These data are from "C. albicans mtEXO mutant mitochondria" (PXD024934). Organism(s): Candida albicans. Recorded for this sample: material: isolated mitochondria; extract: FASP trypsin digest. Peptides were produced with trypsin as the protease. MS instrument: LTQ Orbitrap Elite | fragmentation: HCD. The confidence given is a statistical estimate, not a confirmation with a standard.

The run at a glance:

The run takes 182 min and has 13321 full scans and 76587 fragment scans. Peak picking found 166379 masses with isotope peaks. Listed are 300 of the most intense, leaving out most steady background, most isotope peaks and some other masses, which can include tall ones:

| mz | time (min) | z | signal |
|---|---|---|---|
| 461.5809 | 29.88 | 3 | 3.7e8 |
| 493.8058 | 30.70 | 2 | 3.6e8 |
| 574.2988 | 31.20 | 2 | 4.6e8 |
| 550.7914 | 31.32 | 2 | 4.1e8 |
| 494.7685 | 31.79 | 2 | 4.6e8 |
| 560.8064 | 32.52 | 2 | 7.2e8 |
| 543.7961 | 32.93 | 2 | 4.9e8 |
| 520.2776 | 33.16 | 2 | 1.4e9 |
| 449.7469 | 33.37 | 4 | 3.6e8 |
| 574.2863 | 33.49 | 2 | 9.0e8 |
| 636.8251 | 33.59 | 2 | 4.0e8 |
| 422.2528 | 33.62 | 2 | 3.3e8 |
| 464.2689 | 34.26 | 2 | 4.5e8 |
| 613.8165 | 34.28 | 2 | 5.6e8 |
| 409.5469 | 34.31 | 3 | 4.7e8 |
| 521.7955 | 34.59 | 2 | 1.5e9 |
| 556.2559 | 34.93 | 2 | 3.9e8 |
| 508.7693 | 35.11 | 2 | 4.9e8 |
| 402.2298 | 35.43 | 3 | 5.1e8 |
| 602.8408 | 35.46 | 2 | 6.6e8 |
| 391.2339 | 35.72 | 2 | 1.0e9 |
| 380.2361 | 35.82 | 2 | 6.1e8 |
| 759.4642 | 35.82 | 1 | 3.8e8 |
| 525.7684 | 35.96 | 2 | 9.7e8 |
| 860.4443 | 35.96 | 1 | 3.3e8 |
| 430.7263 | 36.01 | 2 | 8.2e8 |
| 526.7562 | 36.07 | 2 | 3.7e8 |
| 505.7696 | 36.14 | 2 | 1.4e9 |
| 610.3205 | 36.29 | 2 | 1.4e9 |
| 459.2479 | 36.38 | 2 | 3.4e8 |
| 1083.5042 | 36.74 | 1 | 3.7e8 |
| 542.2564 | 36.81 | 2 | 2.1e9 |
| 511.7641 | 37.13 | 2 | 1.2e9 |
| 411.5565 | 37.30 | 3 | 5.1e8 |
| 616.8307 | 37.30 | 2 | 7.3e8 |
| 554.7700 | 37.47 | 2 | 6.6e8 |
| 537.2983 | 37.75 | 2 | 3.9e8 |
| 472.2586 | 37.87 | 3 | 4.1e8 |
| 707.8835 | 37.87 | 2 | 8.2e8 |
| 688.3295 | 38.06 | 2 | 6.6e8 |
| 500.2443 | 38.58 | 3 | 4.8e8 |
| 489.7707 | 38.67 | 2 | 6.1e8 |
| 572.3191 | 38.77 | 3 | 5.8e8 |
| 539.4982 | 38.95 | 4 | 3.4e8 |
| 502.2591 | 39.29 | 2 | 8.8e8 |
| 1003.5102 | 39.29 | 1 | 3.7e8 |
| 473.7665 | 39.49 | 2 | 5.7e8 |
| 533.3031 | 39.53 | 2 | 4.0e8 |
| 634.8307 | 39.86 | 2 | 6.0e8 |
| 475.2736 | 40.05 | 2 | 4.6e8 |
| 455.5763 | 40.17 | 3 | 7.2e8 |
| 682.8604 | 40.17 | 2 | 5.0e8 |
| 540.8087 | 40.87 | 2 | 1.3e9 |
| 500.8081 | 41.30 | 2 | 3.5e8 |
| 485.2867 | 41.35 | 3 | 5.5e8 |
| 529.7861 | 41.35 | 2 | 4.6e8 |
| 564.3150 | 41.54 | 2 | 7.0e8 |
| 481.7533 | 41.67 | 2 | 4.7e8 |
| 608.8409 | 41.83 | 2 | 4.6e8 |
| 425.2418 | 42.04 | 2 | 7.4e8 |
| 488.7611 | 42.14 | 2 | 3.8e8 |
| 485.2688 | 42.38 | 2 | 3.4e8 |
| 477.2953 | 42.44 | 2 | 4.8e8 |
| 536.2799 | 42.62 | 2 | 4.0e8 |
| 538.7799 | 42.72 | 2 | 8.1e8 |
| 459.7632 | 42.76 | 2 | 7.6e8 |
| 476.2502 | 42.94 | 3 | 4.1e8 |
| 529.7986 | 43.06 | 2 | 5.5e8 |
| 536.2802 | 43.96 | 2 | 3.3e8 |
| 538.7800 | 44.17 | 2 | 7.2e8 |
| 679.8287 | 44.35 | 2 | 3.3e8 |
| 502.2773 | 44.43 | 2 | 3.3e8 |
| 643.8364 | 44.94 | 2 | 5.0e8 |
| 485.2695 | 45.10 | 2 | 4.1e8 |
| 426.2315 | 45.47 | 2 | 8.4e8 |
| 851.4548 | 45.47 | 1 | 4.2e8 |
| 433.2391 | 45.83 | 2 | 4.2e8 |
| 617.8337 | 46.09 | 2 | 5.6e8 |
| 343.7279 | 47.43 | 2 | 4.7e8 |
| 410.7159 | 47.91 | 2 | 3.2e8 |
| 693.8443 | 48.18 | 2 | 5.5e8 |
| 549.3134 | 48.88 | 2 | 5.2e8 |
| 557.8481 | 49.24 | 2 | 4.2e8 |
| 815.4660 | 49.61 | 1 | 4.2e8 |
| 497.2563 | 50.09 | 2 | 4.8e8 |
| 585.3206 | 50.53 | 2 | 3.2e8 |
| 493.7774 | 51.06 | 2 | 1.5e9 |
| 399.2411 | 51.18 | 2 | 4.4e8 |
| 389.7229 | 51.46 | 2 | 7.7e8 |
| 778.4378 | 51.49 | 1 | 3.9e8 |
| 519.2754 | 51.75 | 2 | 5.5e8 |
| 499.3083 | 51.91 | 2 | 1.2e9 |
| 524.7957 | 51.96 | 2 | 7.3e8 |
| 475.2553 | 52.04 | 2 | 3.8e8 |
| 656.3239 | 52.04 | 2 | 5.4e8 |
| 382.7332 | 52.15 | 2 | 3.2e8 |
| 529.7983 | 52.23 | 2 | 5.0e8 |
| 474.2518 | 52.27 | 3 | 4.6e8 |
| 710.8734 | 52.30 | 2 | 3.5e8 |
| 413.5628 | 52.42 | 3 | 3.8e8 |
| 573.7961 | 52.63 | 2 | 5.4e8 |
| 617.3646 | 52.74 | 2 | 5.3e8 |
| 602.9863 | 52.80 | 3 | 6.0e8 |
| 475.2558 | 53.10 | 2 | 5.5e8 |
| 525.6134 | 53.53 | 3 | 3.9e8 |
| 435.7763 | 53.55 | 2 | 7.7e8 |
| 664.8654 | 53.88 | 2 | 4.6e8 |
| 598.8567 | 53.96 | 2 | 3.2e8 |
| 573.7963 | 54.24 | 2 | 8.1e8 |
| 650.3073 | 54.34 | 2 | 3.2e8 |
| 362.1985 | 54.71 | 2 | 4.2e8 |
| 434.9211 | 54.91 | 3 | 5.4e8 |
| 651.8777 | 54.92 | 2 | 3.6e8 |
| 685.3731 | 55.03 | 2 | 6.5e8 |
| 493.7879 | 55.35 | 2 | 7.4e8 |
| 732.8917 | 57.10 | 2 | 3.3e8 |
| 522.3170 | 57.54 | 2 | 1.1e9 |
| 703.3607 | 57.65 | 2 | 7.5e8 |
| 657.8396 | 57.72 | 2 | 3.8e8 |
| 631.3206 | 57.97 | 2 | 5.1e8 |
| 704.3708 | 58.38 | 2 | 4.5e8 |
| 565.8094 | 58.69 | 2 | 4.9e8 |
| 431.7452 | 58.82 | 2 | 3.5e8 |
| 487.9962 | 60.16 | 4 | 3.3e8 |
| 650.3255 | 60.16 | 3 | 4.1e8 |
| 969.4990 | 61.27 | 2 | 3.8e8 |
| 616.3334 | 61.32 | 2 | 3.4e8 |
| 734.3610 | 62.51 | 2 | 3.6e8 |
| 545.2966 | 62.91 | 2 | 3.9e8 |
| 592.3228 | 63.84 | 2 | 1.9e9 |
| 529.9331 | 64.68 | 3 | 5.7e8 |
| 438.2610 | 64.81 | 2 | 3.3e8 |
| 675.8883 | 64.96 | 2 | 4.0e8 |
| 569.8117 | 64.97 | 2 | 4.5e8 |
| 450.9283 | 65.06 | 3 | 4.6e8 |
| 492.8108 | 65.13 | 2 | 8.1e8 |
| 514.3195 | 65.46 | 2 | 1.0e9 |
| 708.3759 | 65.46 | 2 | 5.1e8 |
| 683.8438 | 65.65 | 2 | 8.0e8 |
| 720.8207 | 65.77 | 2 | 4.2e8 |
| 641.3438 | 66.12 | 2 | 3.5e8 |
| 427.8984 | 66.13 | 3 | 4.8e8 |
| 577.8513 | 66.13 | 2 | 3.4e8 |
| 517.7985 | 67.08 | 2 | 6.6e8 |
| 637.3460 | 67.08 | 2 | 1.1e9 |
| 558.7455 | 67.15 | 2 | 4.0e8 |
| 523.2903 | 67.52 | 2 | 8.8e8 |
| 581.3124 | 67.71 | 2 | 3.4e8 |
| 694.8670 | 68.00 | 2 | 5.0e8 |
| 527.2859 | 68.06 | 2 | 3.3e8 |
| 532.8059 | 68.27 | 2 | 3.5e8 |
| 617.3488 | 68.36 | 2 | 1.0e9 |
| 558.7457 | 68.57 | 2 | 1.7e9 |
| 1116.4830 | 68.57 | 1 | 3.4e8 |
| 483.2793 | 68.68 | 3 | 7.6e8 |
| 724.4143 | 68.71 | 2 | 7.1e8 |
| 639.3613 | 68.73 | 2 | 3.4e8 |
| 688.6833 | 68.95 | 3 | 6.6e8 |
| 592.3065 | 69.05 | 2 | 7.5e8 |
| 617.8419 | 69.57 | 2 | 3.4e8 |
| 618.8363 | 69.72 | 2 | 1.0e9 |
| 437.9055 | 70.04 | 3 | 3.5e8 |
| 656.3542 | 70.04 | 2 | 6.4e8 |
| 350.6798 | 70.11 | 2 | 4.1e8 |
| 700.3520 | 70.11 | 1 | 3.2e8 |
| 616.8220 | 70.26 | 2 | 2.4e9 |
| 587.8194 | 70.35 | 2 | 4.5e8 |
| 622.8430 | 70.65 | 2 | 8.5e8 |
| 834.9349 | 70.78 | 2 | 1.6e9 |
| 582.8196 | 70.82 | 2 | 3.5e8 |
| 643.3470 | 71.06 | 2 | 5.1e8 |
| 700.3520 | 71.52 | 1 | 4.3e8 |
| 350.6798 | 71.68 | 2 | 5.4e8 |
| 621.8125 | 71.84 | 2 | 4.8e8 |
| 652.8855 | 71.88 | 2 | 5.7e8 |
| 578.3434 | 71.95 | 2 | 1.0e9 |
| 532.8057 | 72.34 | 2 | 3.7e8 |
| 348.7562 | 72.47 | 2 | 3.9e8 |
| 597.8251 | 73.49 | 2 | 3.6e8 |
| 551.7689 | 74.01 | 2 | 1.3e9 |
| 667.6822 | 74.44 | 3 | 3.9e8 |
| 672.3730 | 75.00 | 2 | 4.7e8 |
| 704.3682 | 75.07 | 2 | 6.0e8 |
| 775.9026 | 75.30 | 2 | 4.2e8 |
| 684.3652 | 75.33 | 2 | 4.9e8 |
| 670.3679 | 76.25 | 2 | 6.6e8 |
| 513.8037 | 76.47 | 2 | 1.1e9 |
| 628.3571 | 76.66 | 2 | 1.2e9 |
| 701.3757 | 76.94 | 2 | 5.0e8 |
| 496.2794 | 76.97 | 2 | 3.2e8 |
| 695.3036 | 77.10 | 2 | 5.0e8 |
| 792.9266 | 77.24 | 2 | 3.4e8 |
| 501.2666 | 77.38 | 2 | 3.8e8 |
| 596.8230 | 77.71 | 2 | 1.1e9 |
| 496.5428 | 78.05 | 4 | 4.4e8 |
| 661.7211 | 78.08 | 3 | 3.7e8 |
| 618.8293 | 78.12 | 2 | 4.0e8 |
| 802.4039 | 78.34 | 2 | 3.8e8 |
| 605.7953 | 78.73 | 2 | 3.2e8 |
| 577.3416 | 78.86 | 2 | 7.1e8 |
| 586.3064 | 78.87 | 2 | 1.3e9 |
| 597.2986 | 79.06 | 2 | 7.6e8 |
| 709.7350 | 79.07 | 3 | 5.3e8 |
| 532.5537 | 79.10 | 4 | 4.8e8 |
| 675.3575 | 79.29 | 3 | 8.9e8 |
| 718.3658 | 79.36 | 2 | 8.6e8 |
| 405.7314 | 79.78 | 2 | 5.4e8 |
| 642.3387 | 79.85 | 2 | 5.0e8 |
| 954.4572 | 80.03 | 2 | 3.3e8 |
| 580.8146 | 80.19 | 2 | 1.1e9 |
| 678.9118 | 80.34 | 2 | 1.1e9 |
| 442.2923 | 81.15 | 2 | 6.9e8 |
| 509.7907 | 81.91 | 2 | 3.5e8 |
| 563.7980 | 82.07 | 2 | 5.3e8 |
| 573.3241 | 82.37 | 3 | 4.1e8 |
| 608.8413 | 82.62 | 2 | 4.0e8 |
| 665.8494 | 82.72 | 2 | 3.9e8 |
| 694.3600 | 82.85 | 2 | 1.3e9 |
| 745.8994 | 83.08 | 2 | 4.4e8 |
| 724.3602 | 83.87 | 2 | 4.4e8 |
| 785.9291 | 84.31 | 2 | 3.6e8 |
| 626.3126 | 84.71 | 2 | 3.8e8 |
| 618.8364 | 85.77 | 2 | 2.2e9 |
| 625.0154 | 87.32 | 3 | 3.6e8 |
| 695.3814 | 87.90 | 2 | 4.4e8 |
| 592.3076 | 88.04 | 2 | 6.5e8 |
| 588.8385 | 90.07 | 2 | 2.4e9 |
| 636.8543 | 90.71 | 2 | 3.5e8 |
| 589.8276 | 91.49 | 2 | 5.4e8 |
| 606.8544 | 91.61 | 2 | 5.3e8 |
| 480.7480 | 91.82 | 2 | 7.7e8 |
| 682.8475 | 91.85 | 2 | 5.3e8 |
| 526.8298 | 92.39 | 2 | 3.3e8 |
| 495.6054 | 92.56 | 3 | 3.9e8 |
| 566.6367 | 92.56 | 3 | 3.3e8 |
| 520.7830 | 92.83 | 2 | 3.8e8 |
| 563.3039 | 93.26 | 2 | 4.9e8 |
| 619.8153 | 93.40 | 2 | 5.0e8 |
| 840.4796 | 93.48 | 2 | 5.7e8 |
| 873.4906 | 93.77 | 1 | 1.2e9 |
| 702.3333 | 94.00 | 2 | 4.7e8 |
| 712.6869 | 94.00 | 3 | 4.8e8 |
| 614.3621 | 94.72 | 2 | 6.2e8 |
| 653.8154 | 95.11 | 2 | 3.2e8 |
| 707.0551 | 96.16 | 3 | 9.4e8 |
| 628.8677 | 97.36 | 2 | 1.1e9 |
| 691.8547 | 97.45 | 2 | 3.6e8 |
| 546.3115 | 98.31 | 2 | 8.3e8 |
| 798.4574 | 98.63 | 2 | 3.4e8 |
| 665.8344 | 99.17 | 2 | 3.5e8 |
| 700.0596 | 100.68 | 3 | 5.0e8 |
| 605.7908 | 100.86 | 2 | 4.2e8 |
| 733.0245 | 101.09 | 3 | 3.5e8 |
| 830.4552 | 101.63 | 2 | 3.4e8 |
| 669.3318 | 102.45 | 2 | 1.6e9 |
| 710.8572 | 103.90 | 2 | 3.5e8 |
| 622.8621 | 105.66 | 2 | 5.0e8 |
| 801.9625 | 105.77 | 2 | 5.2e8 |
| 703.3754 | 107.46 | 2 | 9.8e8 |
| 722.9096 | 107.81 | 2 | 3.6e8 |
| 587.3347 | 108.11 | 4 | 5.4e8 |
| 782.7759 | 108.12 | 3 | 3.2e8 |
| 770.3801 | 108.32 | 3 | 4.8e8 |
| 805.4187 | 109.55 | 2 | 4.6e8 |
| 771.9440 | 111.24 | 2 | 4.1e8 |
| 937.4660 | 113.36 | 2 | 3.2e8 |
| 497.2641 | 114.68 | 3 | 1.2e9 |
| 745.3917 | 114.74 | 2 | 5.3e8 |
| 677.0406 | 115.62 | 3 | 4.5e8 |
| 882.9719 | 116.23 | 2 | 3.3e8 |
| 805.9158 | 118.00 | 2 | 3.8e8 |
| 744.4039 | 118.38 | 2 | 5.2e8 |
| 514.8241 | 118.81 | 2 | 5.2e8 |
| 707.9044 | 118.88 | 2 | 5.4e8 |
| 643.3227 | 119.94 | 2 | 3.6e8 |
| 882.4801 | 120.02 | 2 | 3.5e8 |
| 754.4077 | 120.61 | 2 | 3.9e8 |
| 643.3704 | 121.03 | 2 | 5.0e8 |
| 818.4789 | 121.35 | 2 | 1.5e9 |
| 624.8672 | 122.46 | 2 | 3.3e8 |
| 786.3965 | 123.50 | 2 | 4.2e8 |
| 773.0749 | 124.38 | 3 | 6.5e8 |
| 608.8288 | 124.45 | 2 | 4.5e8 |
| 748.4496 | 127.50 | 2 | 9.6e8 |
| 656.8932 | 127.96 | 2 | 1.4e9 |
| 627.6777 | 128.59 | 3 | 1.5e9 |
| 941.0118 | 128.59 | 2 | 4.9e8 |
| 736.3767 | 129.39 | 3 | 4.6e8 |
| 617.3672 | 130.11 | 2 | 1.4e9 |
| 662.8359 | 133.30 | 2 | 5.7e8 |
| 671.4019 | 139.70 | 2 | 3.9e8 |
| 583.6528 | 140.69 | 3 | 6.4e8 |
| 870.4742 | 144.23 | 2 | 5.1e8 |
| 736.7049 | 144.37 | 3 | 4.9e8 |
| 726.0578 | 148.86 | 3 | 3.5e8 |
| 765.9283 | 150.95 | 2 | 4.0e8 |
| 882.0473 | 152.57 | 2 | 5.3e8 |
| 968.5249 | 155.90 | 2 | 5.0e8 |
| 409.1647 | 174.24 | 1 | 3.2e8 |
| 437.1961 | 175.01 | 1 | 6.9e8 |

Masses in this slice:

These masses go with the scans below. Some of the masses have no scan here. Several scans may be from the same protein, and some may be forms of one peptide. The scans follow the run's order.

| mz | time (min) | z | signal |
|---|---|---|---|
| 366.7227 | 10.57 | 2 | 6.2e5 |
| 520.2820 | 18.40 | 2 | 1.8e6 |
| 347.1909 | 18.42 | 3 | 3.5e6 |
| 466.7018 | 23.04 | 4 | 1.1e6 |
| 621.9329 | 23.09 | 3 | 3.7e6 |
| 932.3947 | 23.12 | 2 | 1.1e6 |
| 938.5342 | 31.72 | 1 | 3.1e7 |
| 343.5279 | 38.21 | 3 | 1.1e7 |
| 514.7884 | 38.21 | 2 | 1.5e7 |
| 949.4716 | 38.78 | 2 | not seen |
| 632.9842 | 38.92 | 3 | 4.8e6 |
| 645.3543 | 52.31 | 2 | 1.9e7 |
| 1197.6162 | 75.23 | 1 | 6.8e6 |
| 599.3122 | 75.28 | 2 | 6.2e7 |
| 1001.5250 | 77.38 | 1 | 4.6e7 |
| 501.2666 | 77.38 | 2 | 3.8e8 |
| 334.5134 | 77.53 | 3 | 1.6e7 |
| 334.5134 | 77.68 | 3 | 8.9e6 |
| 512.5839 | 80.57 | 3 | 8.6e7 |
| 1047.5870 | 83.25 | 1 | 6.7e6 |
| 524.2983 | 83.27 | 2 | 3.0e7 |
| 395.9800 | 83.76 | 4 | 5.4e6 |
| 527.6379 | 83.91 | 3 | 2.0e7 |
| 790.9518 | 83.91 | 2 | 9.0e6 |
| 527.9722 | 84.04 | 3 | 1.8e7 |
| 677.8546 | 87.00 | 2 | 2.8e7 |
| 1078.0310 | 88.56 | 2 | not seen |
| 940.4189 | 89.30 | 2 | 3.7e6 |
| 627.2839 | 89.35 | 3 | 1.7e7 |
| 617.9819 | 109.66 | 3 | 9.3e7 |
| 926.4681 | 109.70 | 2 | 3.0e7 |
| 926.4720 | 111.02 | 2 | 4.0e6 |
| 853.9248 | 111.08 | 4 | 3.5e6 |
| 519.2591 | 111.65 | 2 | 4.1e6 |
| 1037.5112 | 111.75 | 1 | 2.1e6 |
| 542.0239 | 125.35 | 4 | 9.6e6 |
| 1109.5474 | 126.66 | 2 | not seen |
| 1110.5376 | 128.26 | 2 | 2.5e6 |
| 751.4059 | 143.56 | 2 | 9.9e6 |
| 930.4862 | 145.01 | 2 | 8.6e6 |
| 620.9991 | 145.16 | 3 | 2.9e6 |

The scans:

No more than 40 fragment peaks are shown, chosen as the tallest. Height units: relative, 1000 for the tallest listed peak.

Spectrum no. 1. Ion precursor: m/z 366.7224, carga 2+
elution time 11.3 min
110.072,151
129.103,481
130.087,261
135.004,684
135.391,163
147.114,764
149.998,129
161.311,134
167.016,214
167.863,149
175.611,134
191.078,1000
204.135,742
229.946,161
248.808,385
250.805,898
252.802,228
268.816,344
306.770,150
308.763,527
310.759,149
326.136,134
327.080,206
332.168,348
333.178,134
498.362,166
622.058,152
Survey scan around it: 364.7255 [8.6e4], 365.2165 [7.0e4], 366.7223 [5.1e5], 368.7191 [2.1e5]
Top hit: no peptide assigned

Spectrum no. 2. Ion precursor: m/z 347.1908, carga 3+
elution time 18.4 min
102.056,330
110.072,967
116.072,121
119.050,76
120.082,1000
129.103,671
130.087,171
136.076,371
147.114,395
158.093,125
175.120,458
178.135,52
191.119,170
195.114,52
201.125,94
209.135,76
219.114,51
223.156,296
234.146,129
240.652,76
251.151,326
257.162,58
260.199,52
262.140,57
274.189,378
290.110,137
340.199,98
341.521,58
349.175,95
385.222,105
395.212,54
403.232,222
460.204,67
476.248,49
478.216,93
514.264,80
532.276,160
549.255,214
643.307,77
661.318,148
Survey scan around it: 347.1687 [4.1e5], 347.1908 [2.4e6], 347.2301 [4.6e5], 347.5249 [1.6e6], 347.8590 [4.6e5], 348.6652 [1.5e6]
Top hit: HLKEEEVR (almost certain, 99%)
Source protein: Phenylalanine--tRNA ligase, mitochondrial (MSF1, Q5AD28)
Peak annotations: 175.12 y1 +R; 274.19 y2 +V; 403.23 y3 +E; 532.28 y4 +E; 661.32 y5 +E; 395.21 y6²⁺ +K; 251.15 b2 +HL; 158.09 y1-NH3; 257.16 y2-NH3; 385.22 y3-H2O; 514.26 y4-H2O; 643.31 y5-H2O; 223.16 a2; 102.06 imm. E; 110.07 imm. H

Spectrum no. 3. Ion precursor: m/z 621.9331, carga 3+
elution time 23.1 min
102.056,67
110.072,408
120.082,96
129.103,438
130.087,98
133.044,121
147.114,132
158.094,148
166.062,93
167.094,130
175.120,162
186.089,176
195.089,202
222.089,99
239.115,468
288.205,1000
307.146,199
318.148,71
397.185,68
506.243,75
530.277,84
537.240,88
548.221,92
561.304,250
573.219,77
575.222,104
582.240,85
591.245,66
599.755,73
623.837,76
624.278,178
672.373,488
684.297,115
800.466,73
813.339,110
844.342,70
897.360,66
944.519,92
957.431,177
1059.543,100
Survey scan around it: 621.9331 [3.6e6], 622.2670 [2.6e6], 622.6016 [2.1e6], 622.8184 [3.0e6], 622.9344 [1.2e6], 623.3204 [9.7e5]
Top hit: THTSAHEQQC(+57.02)FTEC(+57.02)K (almost certain, 99%)
Source protein: Phenylalanine--tRNA ligase, mitochondrial (MSF1, Q5AD28)
Peak annotations: 147.11 y1 +K; 307.15 y2 +C(+57.02); 537.24 y4 +TE; 684.30 y5 +F; 844.34 y6 +C(+57.02); 813.34 y13²⁺; 239.12 b2 +TH; 318.15 b6²⁺; 129.10 y1-H2O; 130.09 y1-NH3; 582.24 b10-NH3²⁺; 397.19 internal HTSA; 102.06 imm. E; 110.07 imm. H; 120.08 imm. F; 133.04 imm. C(cam)

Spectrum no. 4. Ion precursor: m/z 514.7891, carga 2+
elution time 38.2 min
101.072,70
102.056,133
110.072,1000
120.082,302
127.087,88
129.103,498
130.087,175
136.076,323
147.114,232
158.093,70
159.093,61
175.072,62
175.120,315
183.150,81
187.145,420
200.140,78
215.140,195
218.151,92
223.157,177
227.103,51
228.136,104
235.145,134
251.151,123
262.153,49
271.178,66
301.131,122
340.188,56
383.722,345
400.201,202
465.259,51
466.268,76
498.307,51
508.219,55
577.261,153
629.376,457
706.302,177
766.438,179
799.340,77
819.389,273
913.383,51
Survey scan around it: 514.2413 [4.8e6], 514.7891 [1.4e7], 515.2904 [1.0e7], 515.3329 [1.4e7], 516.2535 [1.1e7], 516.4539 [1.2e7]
Top hit: VYHIGNGIR (almost certain, 98%)
Source protein: Uncharacterized protein (CAALFM_C201690WA, Q5ALU6)
Peak annotations: 175.12 y1 +R; 629.38 y6; 766.44 y7 +H; 383.72 y7²⁺; 465.26 y8²⁺ +Y; 400.20 b3 +VYH; 158.09 y1-NH3; 271.18 y2-NH3; 235.15 a2; 223.16 internal HI-CO; 251.15 internal HI; 301.13 internal YH; 110.07 imm. H; 136.08 imm. Y

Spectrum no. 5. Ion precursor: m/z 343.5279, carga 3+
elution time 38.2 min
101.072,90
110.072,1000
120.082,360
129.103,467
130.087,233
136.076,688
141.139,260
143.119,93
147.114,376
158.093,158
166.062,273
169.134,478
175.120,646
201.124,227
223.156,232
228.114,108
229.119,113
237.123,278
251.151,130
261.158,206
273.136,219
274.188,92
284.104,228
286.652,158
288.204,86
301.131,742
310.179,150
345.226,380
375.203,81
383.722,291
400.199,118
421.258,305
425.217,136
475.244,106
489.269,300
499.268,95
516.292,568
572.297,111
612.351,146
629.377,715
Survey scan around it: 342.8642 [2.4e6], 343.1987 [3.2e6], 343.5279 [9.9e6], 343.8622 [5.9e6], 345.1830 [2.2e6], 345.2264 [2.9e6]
Same neutral mass as scan 4, at another charge and at about the same time. Shared peaks include scan 4's b3, y1, y6 and y7²⁺.
Top hit: VYHIGNGIR (almost certain, 99%)
Source protein: Uncharacterized protein (CAALFM_C201690WA, Q5ALU6)
Peak annotations: 175.12 y1 +R; 288.20 y2 +I; 345.23 y3 +G; 516.29 y5 +GN; 629.38 y6 +I; 383.72 y7²⁺ +H; 400.20 b3 +VYH; 158.09 y1-NH3; 499.27 y5-NH3; 612.35 y6-NH3; 223.16 internal HI-CO; 251.15 internal HI; 273.14 internal YH-CO; 301.13 internal YH; 110.07 imm. H; 136.08 imm. Y

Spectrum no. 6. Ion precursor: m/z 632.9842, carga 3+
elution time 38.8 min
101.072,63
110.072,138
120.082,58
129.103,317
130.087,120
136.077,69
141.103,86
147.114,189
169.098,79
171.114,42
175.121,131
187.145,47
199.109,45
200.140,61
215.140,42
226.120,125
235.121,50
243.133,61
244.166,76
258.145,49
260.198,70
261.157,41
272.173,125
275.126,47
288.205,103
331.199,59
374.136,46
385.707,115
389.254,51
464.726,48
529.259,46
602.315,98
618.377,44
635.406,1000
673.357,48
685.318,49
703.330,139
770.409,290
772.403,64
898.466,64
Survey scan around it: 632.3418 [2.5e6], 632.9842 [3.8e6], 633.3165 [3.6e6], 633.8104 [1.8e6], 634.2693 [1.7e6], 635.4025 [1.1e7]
Top hit: TGDKDSVPAGAGAPAGVDSPK (highly likely, 90%)
Source protein: Uncharacterized protein (CAALFM_C501000CA, Q5A1M5)
Peak annotations: 147.11 y1 +K; 244.17 y2 +P; 331.20 y3 +S; 602.32 y6 +GVD; 673.36 y7 +A; 770.41 y8 +P; 385.71 y8²⁺; 898.47 y10 +GA; 703.33 b7; 464.73 b10²⁺ +PAG; 129.10 y1-H2O; 130.09 y1-NH3; 685.32 b7-H2O; 226.12 internal PAG

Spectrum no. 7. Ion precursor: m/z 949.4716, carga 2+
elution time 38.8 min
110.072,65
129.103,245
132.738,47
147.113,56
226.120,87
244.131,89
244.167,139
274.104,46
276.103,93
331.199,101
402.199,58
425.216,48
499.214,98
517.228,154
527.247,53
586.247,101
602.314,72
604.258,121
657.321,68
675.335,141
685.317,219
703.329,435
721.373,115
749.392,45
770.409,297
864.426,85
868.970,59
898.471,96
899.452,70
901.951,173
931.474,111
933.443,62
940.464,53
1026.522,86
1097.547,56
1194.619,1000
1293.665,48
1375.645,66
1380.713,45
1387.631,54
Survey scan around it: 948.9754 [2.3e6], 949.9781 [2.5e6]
Top hit: TGDKDSVPAGAGAPAGVDSPK isolated at M+1 (almost certain, 99%)
Source protein: Uncharacterized protein (CAALFM_C501000CA, Q5A1M5)
Peak annotations: 147.11 y1 +K; 244.17 y2 +P; 331.20 y3 +S; 602.31 y6 +GVD; 770.41 y8 +PA; 898.47 y10 +GA; 1026.52 y12 +GA; 1097.55 y13 +A; 1194.62 y14 +P; 1293.67 y15 +V; 1380.71 y16 +S; 274.10 b3 +TGD; 402.20 b4 +K; 517.23 b5 +D; 604.26 b6 +S; 703.33 b7 +V; 129.10 y1-H2O; 499.21 b5-H2O; 586.25 b6-H2O; 685.32 b7-H2O; 675.34 a7; 940.46 p-NH3²⁺; 226.12 internal PAG; 244.13 internal DK; 425.22 internal PAGAGA; 527.25 internal PAGVDS

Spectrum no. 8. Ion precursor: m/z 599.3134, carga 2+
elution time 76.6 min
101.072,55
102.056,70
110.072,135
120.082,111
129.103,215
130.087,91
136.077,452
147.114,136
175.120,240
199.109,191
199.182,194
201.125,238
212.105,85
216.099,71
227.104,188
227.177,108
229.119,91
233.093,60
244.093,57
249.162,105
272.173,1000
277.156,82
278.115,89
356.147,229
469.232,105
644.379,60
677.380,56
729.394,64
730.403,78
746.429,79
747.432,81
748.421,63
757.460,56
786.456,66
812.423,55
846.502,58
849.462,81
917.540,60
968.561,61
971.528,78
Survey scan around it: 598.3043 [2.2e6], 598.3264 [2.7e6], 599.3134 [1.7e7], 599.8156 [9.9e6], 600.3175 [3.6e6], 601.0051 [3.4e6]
Top hit: NDPNLLENIR (highly likely, 90%)
Source protein: Phenylalanine--tRNA ligase, mitochondrial (MSF1, Q5AD28)
Peak annotations: 175.12 y1 +R; 644.38 y5; 757.46 y6 +L; 968.56 y8 +PN; 102.06 imm. E

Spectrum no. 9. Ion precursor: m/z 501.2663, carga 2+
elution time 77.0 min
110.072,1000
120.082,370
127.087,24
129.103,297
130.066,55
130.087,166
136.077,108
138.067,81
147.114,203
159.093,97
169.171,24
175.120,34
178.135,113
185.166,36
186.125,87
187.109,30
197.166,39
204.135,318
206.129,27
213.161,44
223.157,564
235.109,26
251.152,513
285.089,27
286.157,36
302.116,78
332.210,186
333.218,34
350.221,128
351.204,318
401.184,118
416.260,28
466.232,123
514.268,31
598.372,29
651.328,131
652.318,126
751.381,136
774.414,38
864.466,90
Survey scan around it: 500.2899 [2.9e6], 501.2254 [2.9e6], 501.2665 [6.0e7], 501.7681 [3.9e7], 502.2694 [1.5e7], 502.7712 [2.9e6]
Top hit: HLVWDFGK (almost certain, 99%)
Source protein: Uncharacterized protein (CAALFM_C201690WA, Q5ALU6)
Peak annotations: 147.11 y1 +K; 204.14 y2 +G; 351.20 y3 +F; 466.23 y4 +D; 652.32 y5 +W; 751.38 y6 +V; 864.47 y7 +L; 251.15 b2 +HL; 350.22 b3 +V; 651.33 b5 +WD; 129.10 y1-H2O; 130.09 y1-NH3; 186.13 y2-H2O; 187.11 y2-NH3; 332.21 b3-H2O; 223.16 a2; 185.17 internal LV-CO; 213.16 internal LV; 286.16 internal VW; 302.12 internal WD; 401.18 internal VWD; 514.27 internal LVWD; 110.07 imm. H; 120.08 imm. F; 159.09 imm. W

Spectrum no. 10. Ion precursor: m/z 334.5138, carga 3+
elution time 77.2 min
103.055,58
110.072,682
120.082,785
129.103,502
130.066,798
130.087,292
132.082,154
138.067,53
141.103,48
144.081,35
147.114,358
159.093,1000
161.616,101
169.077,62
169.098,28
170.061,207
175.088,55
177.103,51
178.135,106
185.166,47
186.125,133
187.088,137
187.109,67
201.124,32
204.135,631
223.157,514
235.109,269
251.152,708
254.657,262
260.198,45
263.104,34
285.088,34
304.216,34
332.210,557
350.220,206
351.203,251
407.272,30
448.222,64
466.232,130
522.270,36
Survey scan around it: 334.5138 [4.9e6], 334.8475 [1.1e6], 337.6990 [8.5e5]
Same neutral mass as scan 9, at another charge and at about the same time. Shared peaks include that scan's b2, b3, y1, y2, y3 and y4.
Top hit: HLVWDFGK (almost certain, 99%)
Source protein: Uncharacterized protein (CAALFM_C201690WA, Q5ALU6)
Peak annotations: 147.11 y1 +K; 204.14 y2 +G; 351.20 y3 +F; 466.23 y4 +D; 251.15 b2 +HL; 350.22 b3 +V; 129.10 y1-H2O; 130.09 y1-NH3; 186.13 y2-H2O; 187.11 y2-NH3; 448.22 y4-H2O; 332.21 b3-H2O; 223.16 a2; 235.11 internal DF-CO; 263.10 internal DF; 110.07 imm. H; 120.08 imm. F; 159.09 imm. W

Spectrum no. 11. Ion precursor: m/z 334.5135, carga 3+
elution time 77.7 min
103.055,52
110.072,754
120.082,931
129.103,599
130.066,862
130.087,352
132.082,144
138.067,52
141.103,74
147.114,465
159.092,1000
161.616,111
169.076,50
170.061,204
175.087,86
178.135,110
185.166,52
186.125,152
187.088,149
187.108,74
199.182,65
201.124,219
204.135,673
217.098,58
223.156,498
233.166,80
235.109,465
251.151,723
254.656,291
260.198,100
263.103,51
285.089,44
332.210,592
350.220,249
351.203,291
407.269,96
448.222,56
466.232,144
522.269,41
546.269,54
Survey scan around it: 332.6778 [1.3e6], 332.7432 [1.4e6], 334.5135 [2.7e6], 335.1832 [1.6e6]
The same neutral mass as scan 9, in a different charge state. Shared peaks include scan 9's b2, b3, y1, y2, y3 and y4.
Top hit: HLVWDFGK (almost certain, 99%)
Source protein: Uncharacterized protein (CAALFM_C201690WA, Q5ALU6)
Peak annotations: 147.11 y1 +K; 204.14 y2 +G; 351.20 y3 +F; 466.23 y4 +D; 251.15 b2 +HL; 350.22 b3 +V; 129.10 y1-H2O; 130.09 y1-NH3; 186.13 y2-H2O; 187.11 y2-NH3; 448.22 y4-H2O; 332.21 b3-H2O; 223.16 a2; 235.11 internal DF-CO; 263.10 internal DF; 110.07 imm. H; 120.08 imm. F; 159.09 imm. W

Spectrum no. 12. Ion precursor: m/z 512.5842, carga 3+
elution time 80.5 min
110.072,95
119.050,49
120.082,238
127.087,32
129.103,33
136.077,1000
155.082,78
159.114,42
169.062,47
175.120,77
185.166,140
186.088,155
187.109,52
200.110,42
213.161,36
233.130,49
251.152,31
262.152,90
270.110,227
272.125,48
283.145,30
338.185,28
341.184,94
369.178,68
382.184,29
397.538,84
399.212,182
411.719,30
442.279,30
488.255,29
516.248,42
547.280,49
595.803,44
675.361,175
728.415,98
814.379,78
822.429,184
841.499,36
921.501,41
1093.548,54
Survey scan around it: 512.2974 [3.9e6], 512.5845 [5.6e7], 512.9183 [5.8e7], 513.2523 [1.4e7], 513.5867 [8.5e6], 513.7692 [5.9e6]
Top hit: no reliable match

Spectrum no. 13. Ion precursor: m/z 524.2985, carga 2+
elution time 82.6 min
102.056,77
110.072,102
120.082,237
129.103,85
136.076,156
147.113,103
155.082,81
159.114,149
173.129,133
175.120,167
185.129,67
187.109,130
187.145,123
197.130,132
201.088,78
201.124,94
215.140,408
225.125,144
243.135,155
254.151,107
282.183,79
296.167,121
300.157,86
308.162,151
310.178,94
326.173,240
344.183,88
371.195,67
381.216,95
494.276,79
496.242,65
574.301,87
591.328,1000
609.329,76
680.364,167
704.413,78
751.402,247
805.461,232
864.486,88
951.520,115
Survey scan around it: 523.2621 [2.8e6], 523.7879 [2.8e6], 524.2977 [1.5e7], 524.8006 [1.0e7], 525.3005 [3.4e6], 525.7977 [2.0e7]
Top hit: ELTIPGVYR (almost certain, 99%)
Source protein: Uncharacterized protein (CAALFM_C201690WA, Q5ALU6)
Peak annotations: 175.12 y1 +R; 494.28 y4 +GVY; 591.33 y5 +P; 296.17 y5²⁺; 704.41 y6 +I; 805.46 y7 +T; 243.14 b2 +EL; 344.18 b3 +T; 574.30 y5-NH3; 225.13 b2-H2O; 326.17 b3-H2O; 102.06 a1; 215.14 a2; 155.08 internal PG; 254.15 internal PGV; 136.08 imm. Y

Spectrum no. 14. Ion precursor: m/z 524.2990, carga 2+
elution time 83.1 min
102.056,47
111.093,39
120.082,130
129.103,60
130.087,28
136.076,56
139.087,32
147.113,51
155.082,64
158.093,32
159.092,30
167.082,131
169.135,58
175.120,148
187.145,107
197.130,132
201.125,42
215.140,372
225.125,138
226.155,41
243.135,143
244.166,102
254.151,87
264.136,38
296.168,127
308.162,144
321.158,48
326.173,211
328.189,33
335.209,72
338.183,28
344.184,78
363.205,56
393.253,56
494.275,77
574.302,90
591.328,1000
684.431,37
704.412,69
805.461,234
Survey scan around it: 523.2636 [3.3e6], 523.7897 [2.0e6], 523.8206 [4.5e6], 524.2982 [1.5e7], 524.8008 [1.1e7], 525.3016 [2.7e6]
The same precursor as scan 13. Recurring here: scan 13's b2, b3, y1, y4, y5, y5²⁺, y6 and y7.
Top hit: ELTIPGVYR (almost certain, 99%)
Source protein: Uncharacterized protein (CAALFM_C201690WA, Q5ALU6)
Peak annotations: 175.12 y1 +R; 338.18 y2 +Y; 494.28 y4 +GV; 591.33 y5 +P; 296.17 y5²⁺; 704.41 y6 +I; 805.46 y7 +T; 243.14 b2 +EL; 344.18 b3 +T; 158.09 y1-NH3; 321.16 y2-NH3; 574.30 y5-NH3; 225.13 b2-H2O; 326.17 b3-H2O; 102.06 a1; 215.14 a2; 155.08 internal PG; 254.15 internal PGV; 136.08 imm. Y

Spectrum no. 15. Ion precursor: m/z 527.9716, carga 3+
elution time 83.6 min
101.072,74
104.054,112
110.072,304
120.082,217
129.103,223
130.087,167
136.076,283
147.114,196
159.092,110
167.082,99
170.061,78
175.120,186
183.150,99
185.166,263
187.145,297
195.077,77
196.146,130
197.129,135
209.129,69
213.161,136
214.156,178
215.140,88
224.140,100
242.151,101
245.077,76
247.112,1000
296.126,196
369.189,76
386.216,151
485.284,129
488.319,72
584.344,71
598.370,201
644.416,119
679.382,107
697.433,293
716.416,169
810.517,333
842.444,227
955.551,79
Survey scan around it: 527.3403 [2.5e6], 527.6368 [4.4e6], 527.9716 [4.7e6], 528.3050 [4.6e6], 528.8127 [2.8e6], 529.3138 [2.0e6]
Top hit: unidentified

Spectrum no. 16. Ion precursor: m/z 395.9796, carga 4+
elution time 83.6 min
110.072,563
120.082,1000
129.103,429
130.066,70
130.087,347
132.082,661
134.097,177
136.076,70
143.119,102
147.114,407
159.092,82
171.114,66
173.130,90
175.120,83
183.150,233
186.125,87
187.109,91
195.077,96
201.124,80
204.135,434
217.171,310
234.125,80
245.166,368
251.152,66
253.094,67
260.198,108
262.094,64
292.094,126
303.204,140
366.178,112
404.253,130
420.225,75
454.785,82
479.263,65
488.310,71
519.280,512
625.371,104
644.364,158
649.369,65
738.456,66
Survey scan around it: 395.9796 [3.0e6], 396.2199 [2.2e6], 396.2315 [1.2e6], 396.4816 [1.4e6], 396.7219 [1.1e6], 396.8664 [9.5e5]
Top hit: NPNHPIGILHDLIK (highly likely, 90%)
Source protein: Phenylalanine--tRNA ligase, mitochondrial (MSF1, Q5AD28)
Peak annotations: 147.11 y1 +K; 260.20 y2 +I; 488.31 y4 +DL; 625.37 y5 +H; 738.46 y6 +L; 454.79 y8²⁺ +GI; 129.10 y1-H2O; 130.09 y1-NH3; 195.08 b2-NH3; 366.18 internal LHD; 479.26 internal ILHD; 110.07 imm. H

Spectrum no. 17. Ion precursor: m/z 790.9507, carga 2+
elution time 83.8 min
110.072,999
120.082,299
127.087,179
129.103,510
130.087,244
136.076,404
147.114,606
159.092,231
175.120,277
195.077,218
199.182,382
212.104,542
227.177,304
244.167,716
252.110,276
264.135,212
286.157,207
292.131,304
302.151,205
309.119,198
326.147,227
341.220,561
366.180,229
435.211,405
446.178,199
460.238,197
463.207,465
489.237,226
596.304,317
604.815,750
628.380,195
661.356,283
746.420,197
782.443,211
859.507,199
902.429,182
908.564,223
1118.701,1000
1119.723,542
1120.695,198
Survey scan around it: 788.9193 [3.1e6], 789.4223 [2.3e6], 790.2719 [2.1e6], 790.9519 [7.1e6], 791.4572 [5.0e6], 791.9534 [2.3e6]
Top hit: NPNHPIGILHDLIK (almost certain, 99%)
Source protein: Phenylalanine--tRNA ligase, mitochondrial (MSF1, Q5AD28)
Peak annotations: 147.11 y1 +K; 908.56 y8; 1118.70 y10 +PI; 628.38 y11²⁺ +H; 212.10 b2 +NP; 326.15 b3 +N; 463.21 b4 +H; 604.82 b11²⁺; 661.36 b12²⁺ +L; 129.10 y1-H2O; 130.09 y1-NH3; 195.08 b2-NH3; 309.12 b3-NH3; 446.18 b4-NH3; 596.30 b11-NH3²⁺; 435.21 a4; 782.44 p-NH3²⁺; 199.18 internal IL-CO; 227.18 internal IL; 252.11 internal NH; 366.18 internal LHD; 110.07 imm. H

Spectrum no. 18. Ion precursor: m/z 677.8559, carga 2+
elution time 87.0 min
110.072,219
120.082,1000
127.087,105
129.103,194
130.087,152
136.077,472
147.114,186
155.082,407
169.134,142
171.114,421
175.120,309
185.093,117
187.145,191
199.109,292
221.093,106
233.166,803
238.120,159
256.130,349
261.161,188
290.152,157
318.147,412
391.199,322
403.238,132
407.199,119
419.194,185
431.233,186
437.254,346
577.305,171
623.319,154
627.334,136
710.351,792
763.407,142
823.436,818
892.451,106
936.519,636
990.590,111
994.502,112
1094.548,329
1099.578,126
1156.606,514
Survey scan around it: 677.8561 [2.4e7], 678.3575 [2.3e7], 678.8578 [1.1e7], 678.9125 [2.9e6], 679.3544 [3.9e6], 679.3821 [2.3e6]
Top hit: TPGYLISADVYR (almost certain, 99%)
Source protein: Phenylalanine--tRNA ligase, mitochondrial (MSF1, Q5AD28)
Peak annotations: 175.12 y1 +R; 437.25 y3 +VY; 623.32 y5 +AD; 710.35 y6 +S; 823.44 y7 +I; 936.52 y8 +L; 1099.58 y9 +Y; 1156.61 y10 +G; 627.33 y11²⁺ +P; 199.11 b2 +TP; 256.13 b3 +G; 419.19 b4 +Y; 238.12 b3-H2O; 171.11 a2; 391.20 a4; 127.09 internal PG-CO; 155.08 internal PG; 221.09 internal GY; 318.15 internal PGY; 431.23 internal PGYL; 136.08 imm. Y
Apparently also in the isolation window: FITTESVGLMEK (2+, m/z 677.85): 147.11 y1; 261.16 b2; 407.20 y3; 577.31 y5; 763.41 y7; 892.45 y8; 1094.55 y10

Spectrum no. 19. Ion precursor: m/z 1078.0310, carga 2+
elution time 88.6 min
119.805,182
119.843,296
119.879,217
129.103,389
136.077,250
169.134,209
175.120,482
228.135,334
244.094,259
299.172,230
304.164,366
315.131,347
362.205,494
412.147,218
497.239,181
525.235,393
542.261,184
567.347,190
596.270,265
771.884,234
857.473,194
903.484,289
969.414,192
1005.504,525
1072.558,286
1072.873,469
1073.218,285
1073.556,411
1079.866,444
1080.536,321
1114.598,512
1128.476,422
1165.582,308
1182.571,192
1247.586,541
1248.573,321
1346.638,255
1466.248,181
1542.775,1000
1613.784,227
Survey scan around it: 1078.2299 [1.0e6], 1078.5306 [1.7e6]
Top hit: GGIANEAPVVGNDEEELVGTGK (highly likely, 90%)
Source protein: Uncharacterized protein (CAALFM_C501000CA, Q5A1M5)
Peak annotations: 362.21 y4; 1247.59 y12; 1346.64 y13 +V; 1542.78 y15 +PV; 771.88 y15²⁺; 1613.78 y16 +A; 228.14 b3 +GGI; 299.17 b4 +A; 542.26 b6 +NE; 129.10 y1-H2O; 525.24 b6-NH3; 596.27 b7-NH3; 315.13 internal ANE

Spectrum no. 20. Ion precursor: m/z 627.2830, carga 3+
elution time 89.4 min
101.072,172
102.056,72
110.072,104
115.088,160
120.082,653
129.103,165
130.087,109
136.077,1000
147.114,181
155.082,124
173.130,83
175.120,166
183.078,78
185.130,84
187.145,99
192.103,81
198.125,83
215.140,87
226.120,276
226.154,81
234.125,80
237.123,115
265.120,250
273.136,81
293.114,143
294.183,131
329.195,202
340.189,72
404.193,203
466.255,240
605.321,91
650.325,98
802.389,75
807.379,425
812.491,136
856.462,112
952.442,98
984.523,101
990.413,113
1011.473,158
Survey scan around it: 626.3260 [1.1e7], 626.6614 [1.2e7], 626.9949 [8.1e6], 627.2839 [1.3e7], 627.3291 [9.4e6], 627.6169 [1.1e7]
Top hit: YENFDSLGFPEDHPGR (highly likely, 90%)
Source protein: Phenylalanine--tRNA ligase, mitochondrial (MSF1, Q5AD28)
Peak annotations: 175.12 y1 +R; 329.20 y3 +PG; 466.26 y4 +H; 807.38 y7 +PED; 404.19 y7²⁺; 1011.47 y9 +GF; 293.11 b2 +YE; 265.12 a2; 155.08 internal PG; 102.06 imm. E; 110.07 imm. H; 120.08 imm. F; 136.08 imm. Y

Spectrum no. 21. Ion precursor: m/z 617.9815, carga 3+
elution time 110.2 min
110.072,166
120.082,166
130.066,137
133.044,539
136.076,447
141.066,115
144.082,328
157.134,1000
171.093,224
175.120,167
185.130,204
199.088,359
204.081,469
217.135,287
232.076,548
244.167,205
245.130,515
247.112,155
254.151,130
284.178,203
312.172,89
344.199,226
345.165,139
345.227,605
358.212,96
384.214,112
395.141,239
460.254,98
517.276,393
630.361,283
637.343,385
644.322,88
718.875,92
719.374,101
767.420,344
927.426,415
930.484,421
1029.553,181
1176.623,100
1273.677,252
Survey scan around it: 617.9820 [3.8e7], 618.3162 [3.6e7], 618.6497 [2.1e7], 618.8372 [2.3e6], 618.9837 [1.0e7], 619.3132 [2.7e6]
Top hit: AIC(+57.02)AYPFVYHIGN(+0.98)GIR (almost certain, 99%)
Source protein: Uncharacterized protein (CAALFM_C201690WA, Q5ALU6)
Peak annotations: 175.12 y1 +R; 345.23 y3 +GI; 460.25 y4 +N(+0.98); 517.28 y5 +G; 630.36 y6 +I; 767.42 y7 +H; 384.21 y7²⁺; 930.48 y8 +Y; 1029.55 y9 +V; 1176.62 y10 +F; 1273.68 y11 +P; 637.34 y11²⁺; 718.88 y12²⁺ +Y; 185.13 b2 +AI; 345.17 b3 +C(+57.02); 157.13 a2; 204.08 internal C(+57.02)A-CO; 217.14 internal PF-CO; 232.08 internal C(+57.02)A; 245.13 internal PF; 344.20 internal PFV; 395.14 internal C(+57.02)AY; 644.32 internal PFVYH; 110.07 imm. H; 120.08 imm. F; 133.04 imm. C(cam); 136.08 imm. Y; 719.37 y12²⁺+i

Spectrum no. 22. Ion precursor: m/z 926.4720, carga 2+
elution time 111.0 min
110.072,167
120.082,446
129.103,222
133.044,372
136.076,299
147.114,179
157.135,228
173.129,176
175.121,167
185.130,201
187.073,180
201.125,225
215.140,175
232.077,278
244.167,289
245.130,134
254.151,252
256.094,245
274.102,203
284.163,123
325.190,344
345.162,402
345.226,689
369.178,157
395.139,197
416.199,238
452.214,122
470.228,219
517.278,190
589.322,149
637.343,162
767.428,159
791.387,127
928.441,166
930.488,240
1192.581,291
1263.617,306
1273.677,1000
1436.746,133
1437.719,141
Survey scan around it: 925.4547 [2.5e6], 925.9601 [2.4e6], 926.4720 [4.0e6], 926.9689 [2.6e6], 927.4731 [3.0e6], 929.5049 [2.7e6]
The same neutral mass as scan 21, at another charge. The peaks in common include that scan's b3, y1, y3, y5, y7, y8, y11 and y11²⁺.
Top hit: AIC(+57.02)AYPFVYHIGN(+0.98)GIR (almost certain, 99%)
Source protein: Uncharacterized protein (CAALFM_C201690WA, Q5ALU6)
Peak annotations: 175.12 y1 +R; 345.23 y3 +GI; 517.28 y5 +GN(+0.98); 767.43 y7 +HI; 930.49 y8 +Y; 1273.68 y11 +PFV; 637.34 y11²⁺; 1436.75 y12 +Y; 185.13 b2 +AI; 345.16 b3 +C(+57.02); 416.20 b4 +A; 157.14 a2; 232.08 internal C(+57.02)A; 245.13 internal PF; 395.14 internal C(+57.02)AY; 110.07 imm. H; 120.08 imm. F; 133.04 imm. C(cam); 136.08 imm. Y

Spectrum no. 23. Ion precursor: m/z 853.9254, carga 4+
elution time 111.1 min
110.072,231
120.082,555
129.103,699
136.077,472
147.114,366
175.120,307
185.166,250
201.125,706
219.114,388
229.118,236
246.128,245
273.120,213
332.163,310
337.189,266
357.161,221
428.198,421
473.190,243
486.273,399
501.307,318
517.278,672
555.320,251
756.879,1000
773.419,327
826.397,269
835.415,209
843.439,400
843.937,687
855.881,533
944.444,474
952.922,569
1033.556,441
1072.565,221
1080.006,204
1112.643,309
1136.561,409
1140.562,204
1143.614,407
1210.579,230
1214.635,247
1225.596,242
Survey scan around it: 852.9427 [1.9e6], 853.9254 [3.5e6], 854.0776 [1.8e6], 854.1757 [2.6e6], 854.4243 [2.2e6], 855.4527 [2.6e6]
Top hit: DIDEIPKTDIIVEDEFRENPVTENNPNQK isolated at M+1 (highly likely, 90%)
Source protein: Phenylalanine--tRNA ligase, mitochondrial (MSF1, Q5AD28)
Peak annotations: 147.11 y1 +K; 486.27 y4 +PNQ; 944.44 y8; 1080.01 y18²⁺; 229.12 b2 +DI; 473.19 b4 +DE; 1140.56 b10; 1136.56 b19²⁺; 129.10 y1-H2O; 835.42 y14-NH3²⁺; 1225.60 b21-H2O²⁺; 201.13 a2; 120.08 imm. F

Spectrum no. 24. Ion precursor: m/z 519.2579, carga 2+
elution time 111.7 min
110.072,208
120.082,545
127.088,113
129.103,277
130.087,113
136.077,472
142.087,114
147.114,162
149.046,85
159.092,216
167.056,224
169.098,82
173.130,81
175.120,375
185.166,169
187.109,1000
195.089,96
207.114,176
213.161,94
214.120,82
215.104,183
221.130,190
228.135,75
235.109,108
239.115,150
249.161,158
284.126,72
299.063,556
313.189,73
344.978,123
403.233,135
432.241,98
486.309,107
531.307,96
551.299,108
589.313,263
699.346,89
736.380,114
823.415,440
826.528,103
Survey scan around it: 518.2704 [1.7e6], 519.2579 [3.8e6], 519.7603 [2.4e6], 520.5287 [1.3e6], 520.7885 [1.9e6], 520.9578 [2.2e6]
Top hit: DVSFWLDR (almost certain, 99%)
Source protein: Phenylalanine--tRNA ligase, mitochondrial (MSF1, Q5AD28)
Peak annotations: 175.12 y1 +R; 403.23 y3 +LD; 589.31 y4 +W; 736.38 y5 +F; 823.42 y6 +S; 215.10 b2 +DV; 284.13 b3-H2O; 187.11 a2; 207.11 internal SF-CO; 235.11 internal SF; 120.08 imm. F; 159.09 imm. W

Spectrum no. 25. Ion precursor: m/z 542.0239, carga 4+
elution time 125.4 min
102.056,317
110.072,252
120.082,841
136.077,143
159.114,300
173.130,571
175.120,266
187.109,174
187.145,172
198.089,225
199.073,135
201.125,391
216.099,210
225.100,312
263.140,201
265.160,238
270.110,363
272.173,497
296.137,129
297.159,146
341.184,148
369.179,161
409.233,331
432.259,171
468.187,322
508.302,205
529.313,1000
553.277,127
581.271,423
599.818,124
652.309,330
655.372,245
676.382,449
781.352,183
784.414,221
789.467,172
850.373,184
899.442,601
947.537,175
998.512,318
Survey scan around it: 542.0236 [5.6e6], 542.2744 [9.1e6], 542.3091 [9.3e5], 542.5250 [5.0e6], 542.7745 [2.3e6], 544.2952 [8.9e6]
Top hit: SHAGDLAESVSLVDEFVHPR (almost certain, 99%)
Source protein: Phenylalanine--tRNA ligase, mitochondrial (MSF1, Q5AD28)
Peak annotations: 175.12 y1 +R; 272.17 y2 +P; 409.23 y3 +H; 508.30 y4 +V; 655.37 y5 +F; 784.41 y6 +E; 899.44 y7 +D; 998.51 y8 +V; 599.82 y10²⁺ +SL; 225.10 b2 +SH; 296.14 b3 +A; 468.19 b5 +GD; 581.27 b6 +L; 652.31 b7 +A; 781.35 b8 +E; 850.37 b9-H2O; 553.28 a6; 159.11 internal SV-CO; 173.13 internal SL-CO; 187.11 internal SV; 201.13 internal SL; 102.06 imm. E; 110.07 imm. H; 120.08 imm. F

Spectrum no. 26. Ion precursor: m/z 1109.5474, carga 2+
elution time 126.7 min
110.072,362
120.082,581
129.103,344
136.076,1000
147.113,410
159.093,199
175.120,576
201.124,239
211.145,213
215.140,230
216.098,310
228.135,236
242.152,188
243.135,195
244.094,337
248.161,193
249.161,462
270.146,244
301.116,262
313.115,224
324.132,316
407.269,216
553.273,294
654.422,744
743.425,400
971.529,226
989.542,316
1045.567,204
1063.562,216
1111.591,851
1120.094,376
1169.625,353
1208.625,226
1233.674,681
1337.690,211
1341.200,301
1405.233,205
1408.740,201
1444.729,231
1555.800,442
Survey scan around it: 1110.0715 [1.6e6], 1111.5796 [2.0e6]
Top hit: TSVNGMGYTVYEDFPPIVTK (highly likely, 90%)
Source protein: Phenylalanine--tRNA ligase, mitochondrial (MSF1, Q5AD28)
Peak annotations: 147.11 y1 +K; 248.16 y2 +T; 654.42 y6; 1045.57 y9 +EDF; 1208.63 y10 +Y; 1408.74 y12 +TV; 129.10 y1-H2O; 270.15 b3-H2O; 407.27 internal PPIV; 120.08 imm. F; 136.08 imm. Y

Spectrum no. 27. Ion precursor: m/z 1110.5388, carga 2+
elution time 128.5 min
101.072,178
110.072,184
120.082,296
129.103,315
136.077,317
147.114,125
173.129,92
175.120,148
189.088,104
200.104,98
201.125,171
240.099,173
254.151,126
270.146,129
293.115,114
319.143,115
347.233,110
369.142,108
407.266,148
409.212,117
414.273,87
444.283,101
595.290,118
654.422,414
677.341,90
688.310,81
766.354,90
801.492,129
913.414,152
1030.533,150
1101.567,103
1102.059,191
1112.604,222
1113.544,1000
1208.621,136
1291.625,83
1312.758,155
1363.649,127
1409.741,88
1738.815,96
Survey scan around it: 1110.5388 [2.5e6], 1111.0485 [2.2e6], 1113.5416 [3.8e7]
Top hit: TSVN(+0.98)GMGYTVYEDFPPIVTK isolated at M+1 (highly likely, 90%)
Source protein: Phenylalanine--tRNA ligase, mitochondrial (MSF1, Q5AD28)
Peak annotations: 147.11 y1 +K; 347.23 y3 +VT; 654.42 y6 +PPI; 801.49 y7 +F; 1208.62 y10 +YED; 189.09 b2 +TS; 129.10 y1-H2O; 270.15 b3-H2O; 407.27 internal PPIV; 120.08 imm. F; 136.08 imm. Y

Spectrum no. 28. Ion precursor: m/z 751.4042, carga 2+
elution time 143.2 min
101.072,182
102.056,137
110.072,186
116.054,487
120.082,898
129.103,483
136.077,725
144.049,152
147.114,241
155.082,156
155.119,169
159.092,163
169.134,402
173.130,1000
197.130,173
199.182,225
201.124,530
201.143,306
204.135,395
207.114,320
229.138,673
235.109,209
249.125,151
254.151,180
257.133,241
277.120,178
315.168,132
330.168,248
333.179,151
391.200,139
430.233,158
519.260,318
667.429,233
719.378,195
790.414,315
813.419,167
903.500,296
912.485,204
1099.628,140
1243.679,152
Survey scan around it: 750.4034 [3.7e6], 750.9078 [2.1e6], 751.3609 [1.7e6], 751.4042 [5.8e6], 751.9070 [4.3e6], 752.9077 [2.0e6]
Top hit: TVEFIVYQVFEK (highly likely, 90%)
Source protein: Phenylalanine--tRNA ligase, mitochondrial (MSF1, Q5AD28)
Peak annotations: 147.11 y1 +K; 813.42 y6; 912.49 y7 +V; 201.12 b2 +TV; 330.17 b3 +E; 129.10 y1-H2O; 173.13 a2; 391.20 internal VYQ; 101.07 imm. Q; 102.06 imm. E; 120.08 imm. F; 136.08 imm. Y

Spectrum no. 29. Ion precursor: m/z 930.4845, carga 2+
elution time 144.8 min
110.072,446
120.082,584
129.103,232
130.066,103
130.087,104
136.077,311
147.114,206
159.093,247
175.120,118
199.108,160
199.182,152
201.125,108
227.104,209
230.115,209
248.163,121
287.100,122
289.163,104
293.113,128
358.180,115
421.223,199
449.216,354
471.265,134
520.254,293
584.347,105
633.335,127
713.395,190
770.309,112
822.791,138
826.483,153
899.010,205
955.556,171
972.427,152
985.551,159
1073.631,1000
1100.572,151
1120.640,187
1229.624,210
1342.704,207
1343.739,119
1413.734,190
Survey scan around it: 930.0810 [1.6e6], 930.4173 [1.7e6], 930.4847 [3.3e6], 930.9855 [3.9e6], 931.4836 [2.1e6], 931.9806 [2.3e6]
Top hit: GDNWTNVPPYILELTK (highly likely, 90%)
Source protein: Phenylalanine--tRNA ligase, mitochondrial (MSF1, Q5AD28)
Peak annotations: 147.11 y1 +K; 248.16 y2 +T; 1073.63 y9; 287.10 b3 +GDN; 129.10 y1-H2O; 130.09 y1-NH3; 770.31 b7-NH3; 584.35 internal PPYIL; 136.08 imm. Y; 159.09 imm. W

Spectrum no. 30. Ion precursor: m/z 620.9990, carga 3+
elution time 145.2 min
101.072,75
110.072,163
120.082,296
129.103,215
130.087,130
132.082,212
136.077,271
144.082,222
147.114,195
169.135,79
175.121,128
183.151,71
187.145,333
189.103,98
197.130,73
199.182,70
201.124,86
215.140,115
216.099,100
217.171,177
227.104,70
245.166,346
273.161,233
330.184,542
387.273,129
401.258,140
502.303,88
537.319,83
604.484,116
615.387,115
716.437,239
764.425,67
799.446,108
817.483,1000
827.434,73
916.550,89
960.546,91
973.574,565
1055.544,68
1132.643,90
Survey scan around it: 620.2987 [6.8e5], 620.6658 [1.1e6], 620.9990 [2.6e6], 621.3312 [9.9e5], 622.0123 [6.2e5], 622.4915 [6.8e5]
Top hit: GDNWTNVPPYILELTK isolated at M+1 (about even, 45%); KSIEMDLQQRGISIDK (less likely, 15%)
Source protein: Phenylalanine--tRNA ligase, mitochondrial (MSF1, Q5AD28), if the peptide is right
Peak annotations (best match): 147.11 y1 +K; 537.32 y9²⁺; 129.10 y1-H2O; 130.09 y1-NH3; 136.08 imm. Y

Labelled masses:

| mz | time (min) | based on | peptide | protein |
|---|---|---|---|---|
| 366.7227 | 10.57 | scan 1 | no label | - |
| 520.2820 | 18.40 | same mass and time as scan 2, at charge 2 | HLKEEEVR | MSF1 |
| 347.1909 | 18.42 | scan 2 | HLKEEEVR | MSF1 |
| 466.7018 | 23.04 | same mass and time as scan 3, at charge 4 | THTSAHEQQC(+57.02)FTEC(+57.02)K | MSF1 |
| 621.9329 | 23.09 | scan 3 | THTSAHEQQC(+57.02)FTEC(+57.02)K | MSF1 |
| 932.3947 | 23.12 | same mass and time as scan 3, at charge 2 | THTSAHEQQC(+57.02)FTEC(+57.02)K | MSF1 |
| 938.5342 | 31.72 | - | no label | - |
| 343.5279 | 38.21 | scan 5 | VYHIGNGIR | Uncharacterized protein (Q5ALU6) |
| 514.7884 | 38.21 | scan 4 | VYHIGNGIR | Uncharacterized protein (Q5ALU6) |
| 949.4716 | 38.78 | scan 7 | TGDKDSVPAGAGAPAGVDSPK isolated at M+1 | Uncharacterized protein (Q5A1M5) |
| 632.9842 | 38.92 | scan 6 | TGDKDSVPAGAGAPAGVDSPK | Uncharacterized protein (Q5A1M5) |
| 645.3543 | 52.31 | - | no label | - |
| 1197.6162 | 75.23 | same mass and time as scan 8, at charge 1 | NDPNLLENIR | MSF1 |
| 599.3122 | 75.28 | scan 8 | NDPNLLENIR | MSF1 |
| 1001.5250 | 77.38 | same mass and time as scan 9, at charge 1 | HLVWDFGK | Uncharacterized protein (Q5ALU6) |
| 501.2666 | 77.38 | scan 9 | HLVWDFGK | Uncharacterized protein (Q5ALU6) |
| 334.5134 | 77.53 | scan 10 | HLVWDFGK | Uncharacterized protein (Q5ALU6) |
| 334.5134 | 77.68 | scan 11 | HLVWDFGK | Uncharacterized protein (Q5ALU6) |
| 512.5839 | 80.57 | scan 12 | no label | - |
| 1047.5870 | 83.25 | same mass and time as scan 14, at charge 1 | ELTIPGVYR | Uncharacterized protein (Q5ALU6) |
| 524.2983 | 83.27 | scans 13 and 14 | ELTIPGVYR | Uncharacterized protein (Q5ALU6) |
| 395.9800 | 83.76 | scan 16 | NPNHPIGILHDLIK | MSF1 |
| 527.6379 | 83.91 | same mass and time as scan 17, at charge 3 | NPNHPIGILHDLIK | MSF1 |
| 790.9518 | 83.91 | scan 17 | NPNHPIGILHDLIK | MSF1 |
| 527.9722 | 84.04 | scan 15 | no label | - |
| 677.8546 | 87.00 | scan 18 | TPGYLISADVYR | MSF1 |
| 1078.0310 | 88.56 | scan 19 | GGIANEAPVVGNDEEELVGTGK | Uncharacterized protein (Q5A1M5) |
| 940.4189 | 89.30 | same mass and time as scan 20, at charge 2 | YENFDSLGFPEDHPGR | MSF1 |
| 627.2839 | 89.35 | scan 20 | YENFDSLGFPEDHPGR | MSF1 |
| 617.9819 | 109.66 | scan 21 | AIC(+57.02)AYPFVYHIGN(+0.98)GIR | Uncharacterized protein (Q5ALU6) |
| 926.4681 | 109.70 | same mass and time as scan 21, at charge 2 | AIC(+57.02)AYPFVYHIGN(+0.98)GIR | Uncharacterized protein (Q5ALU6) |
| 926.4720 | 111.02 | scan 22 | AIC(+57.02)AYPFVYHIGN(+0.98)GIR | Uncharacterized protein (Q5ALU6) |
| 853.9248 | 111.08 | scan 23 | DIDEIPKTDIIVEDEFRENPVTENNPNQK isolated at M+1 | MSF1 |
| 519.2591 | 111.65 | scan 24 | DVSFWLDR | MSF1 |
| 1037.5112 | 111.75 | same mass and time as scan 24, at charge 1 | DVSFWLDR | MSF1 |
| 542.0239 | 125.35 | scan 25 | SHAGDLAESVSLVDEFVHPR | MSF1 |
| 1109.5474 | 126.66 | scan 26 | TSVNGMGYTVYEDFPPIVTK | MSF1 |
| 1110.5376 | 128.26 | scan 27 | TSVN(+0.98)GMGYTVYEDFPPIVTK isolated at M+1 | MSF1 |
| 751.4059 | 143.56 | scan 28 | TVEFIVYQVFEK | MSF1 |
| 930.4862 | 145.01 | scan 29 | GDNWTNVPPYILELTK | MSF1 |
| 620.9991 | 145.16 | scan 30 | GDNWTNVPPYILELTK isolated at M+1 (only a guess) | MSF1, if the peptide is right |

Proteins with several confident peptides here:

- Scans 2, 3, 8, 16, 17, 18, 20, 23, 24, 25, 26, 27, 28 and 29: 12 peptides of Phenylalanine--tRNA ligase, mitochondrial (MSF1, Q5AD28). These scans cover residues 36-51, 57-106, 122-148, 172-181, 183-219, 228-239, 363-370 and 383-402 of its 446 residues. Scan 30 may belong here too.
- Scans 4, 5, 9, 10, 11, 13, 14, 21 and 22: 4 peptides of Uncharacterized protein (CAALFM_C201690WA, Q5ALU6). These scans cover residues 124-156 of its 176 residues.
- Scans 6, 7 and 19: 2 peptides of Uncharacterized protein (CAALFM_C501000CA, Q5A1M5). These scans cover residues 137-158 and 182-202 of its 234 residues.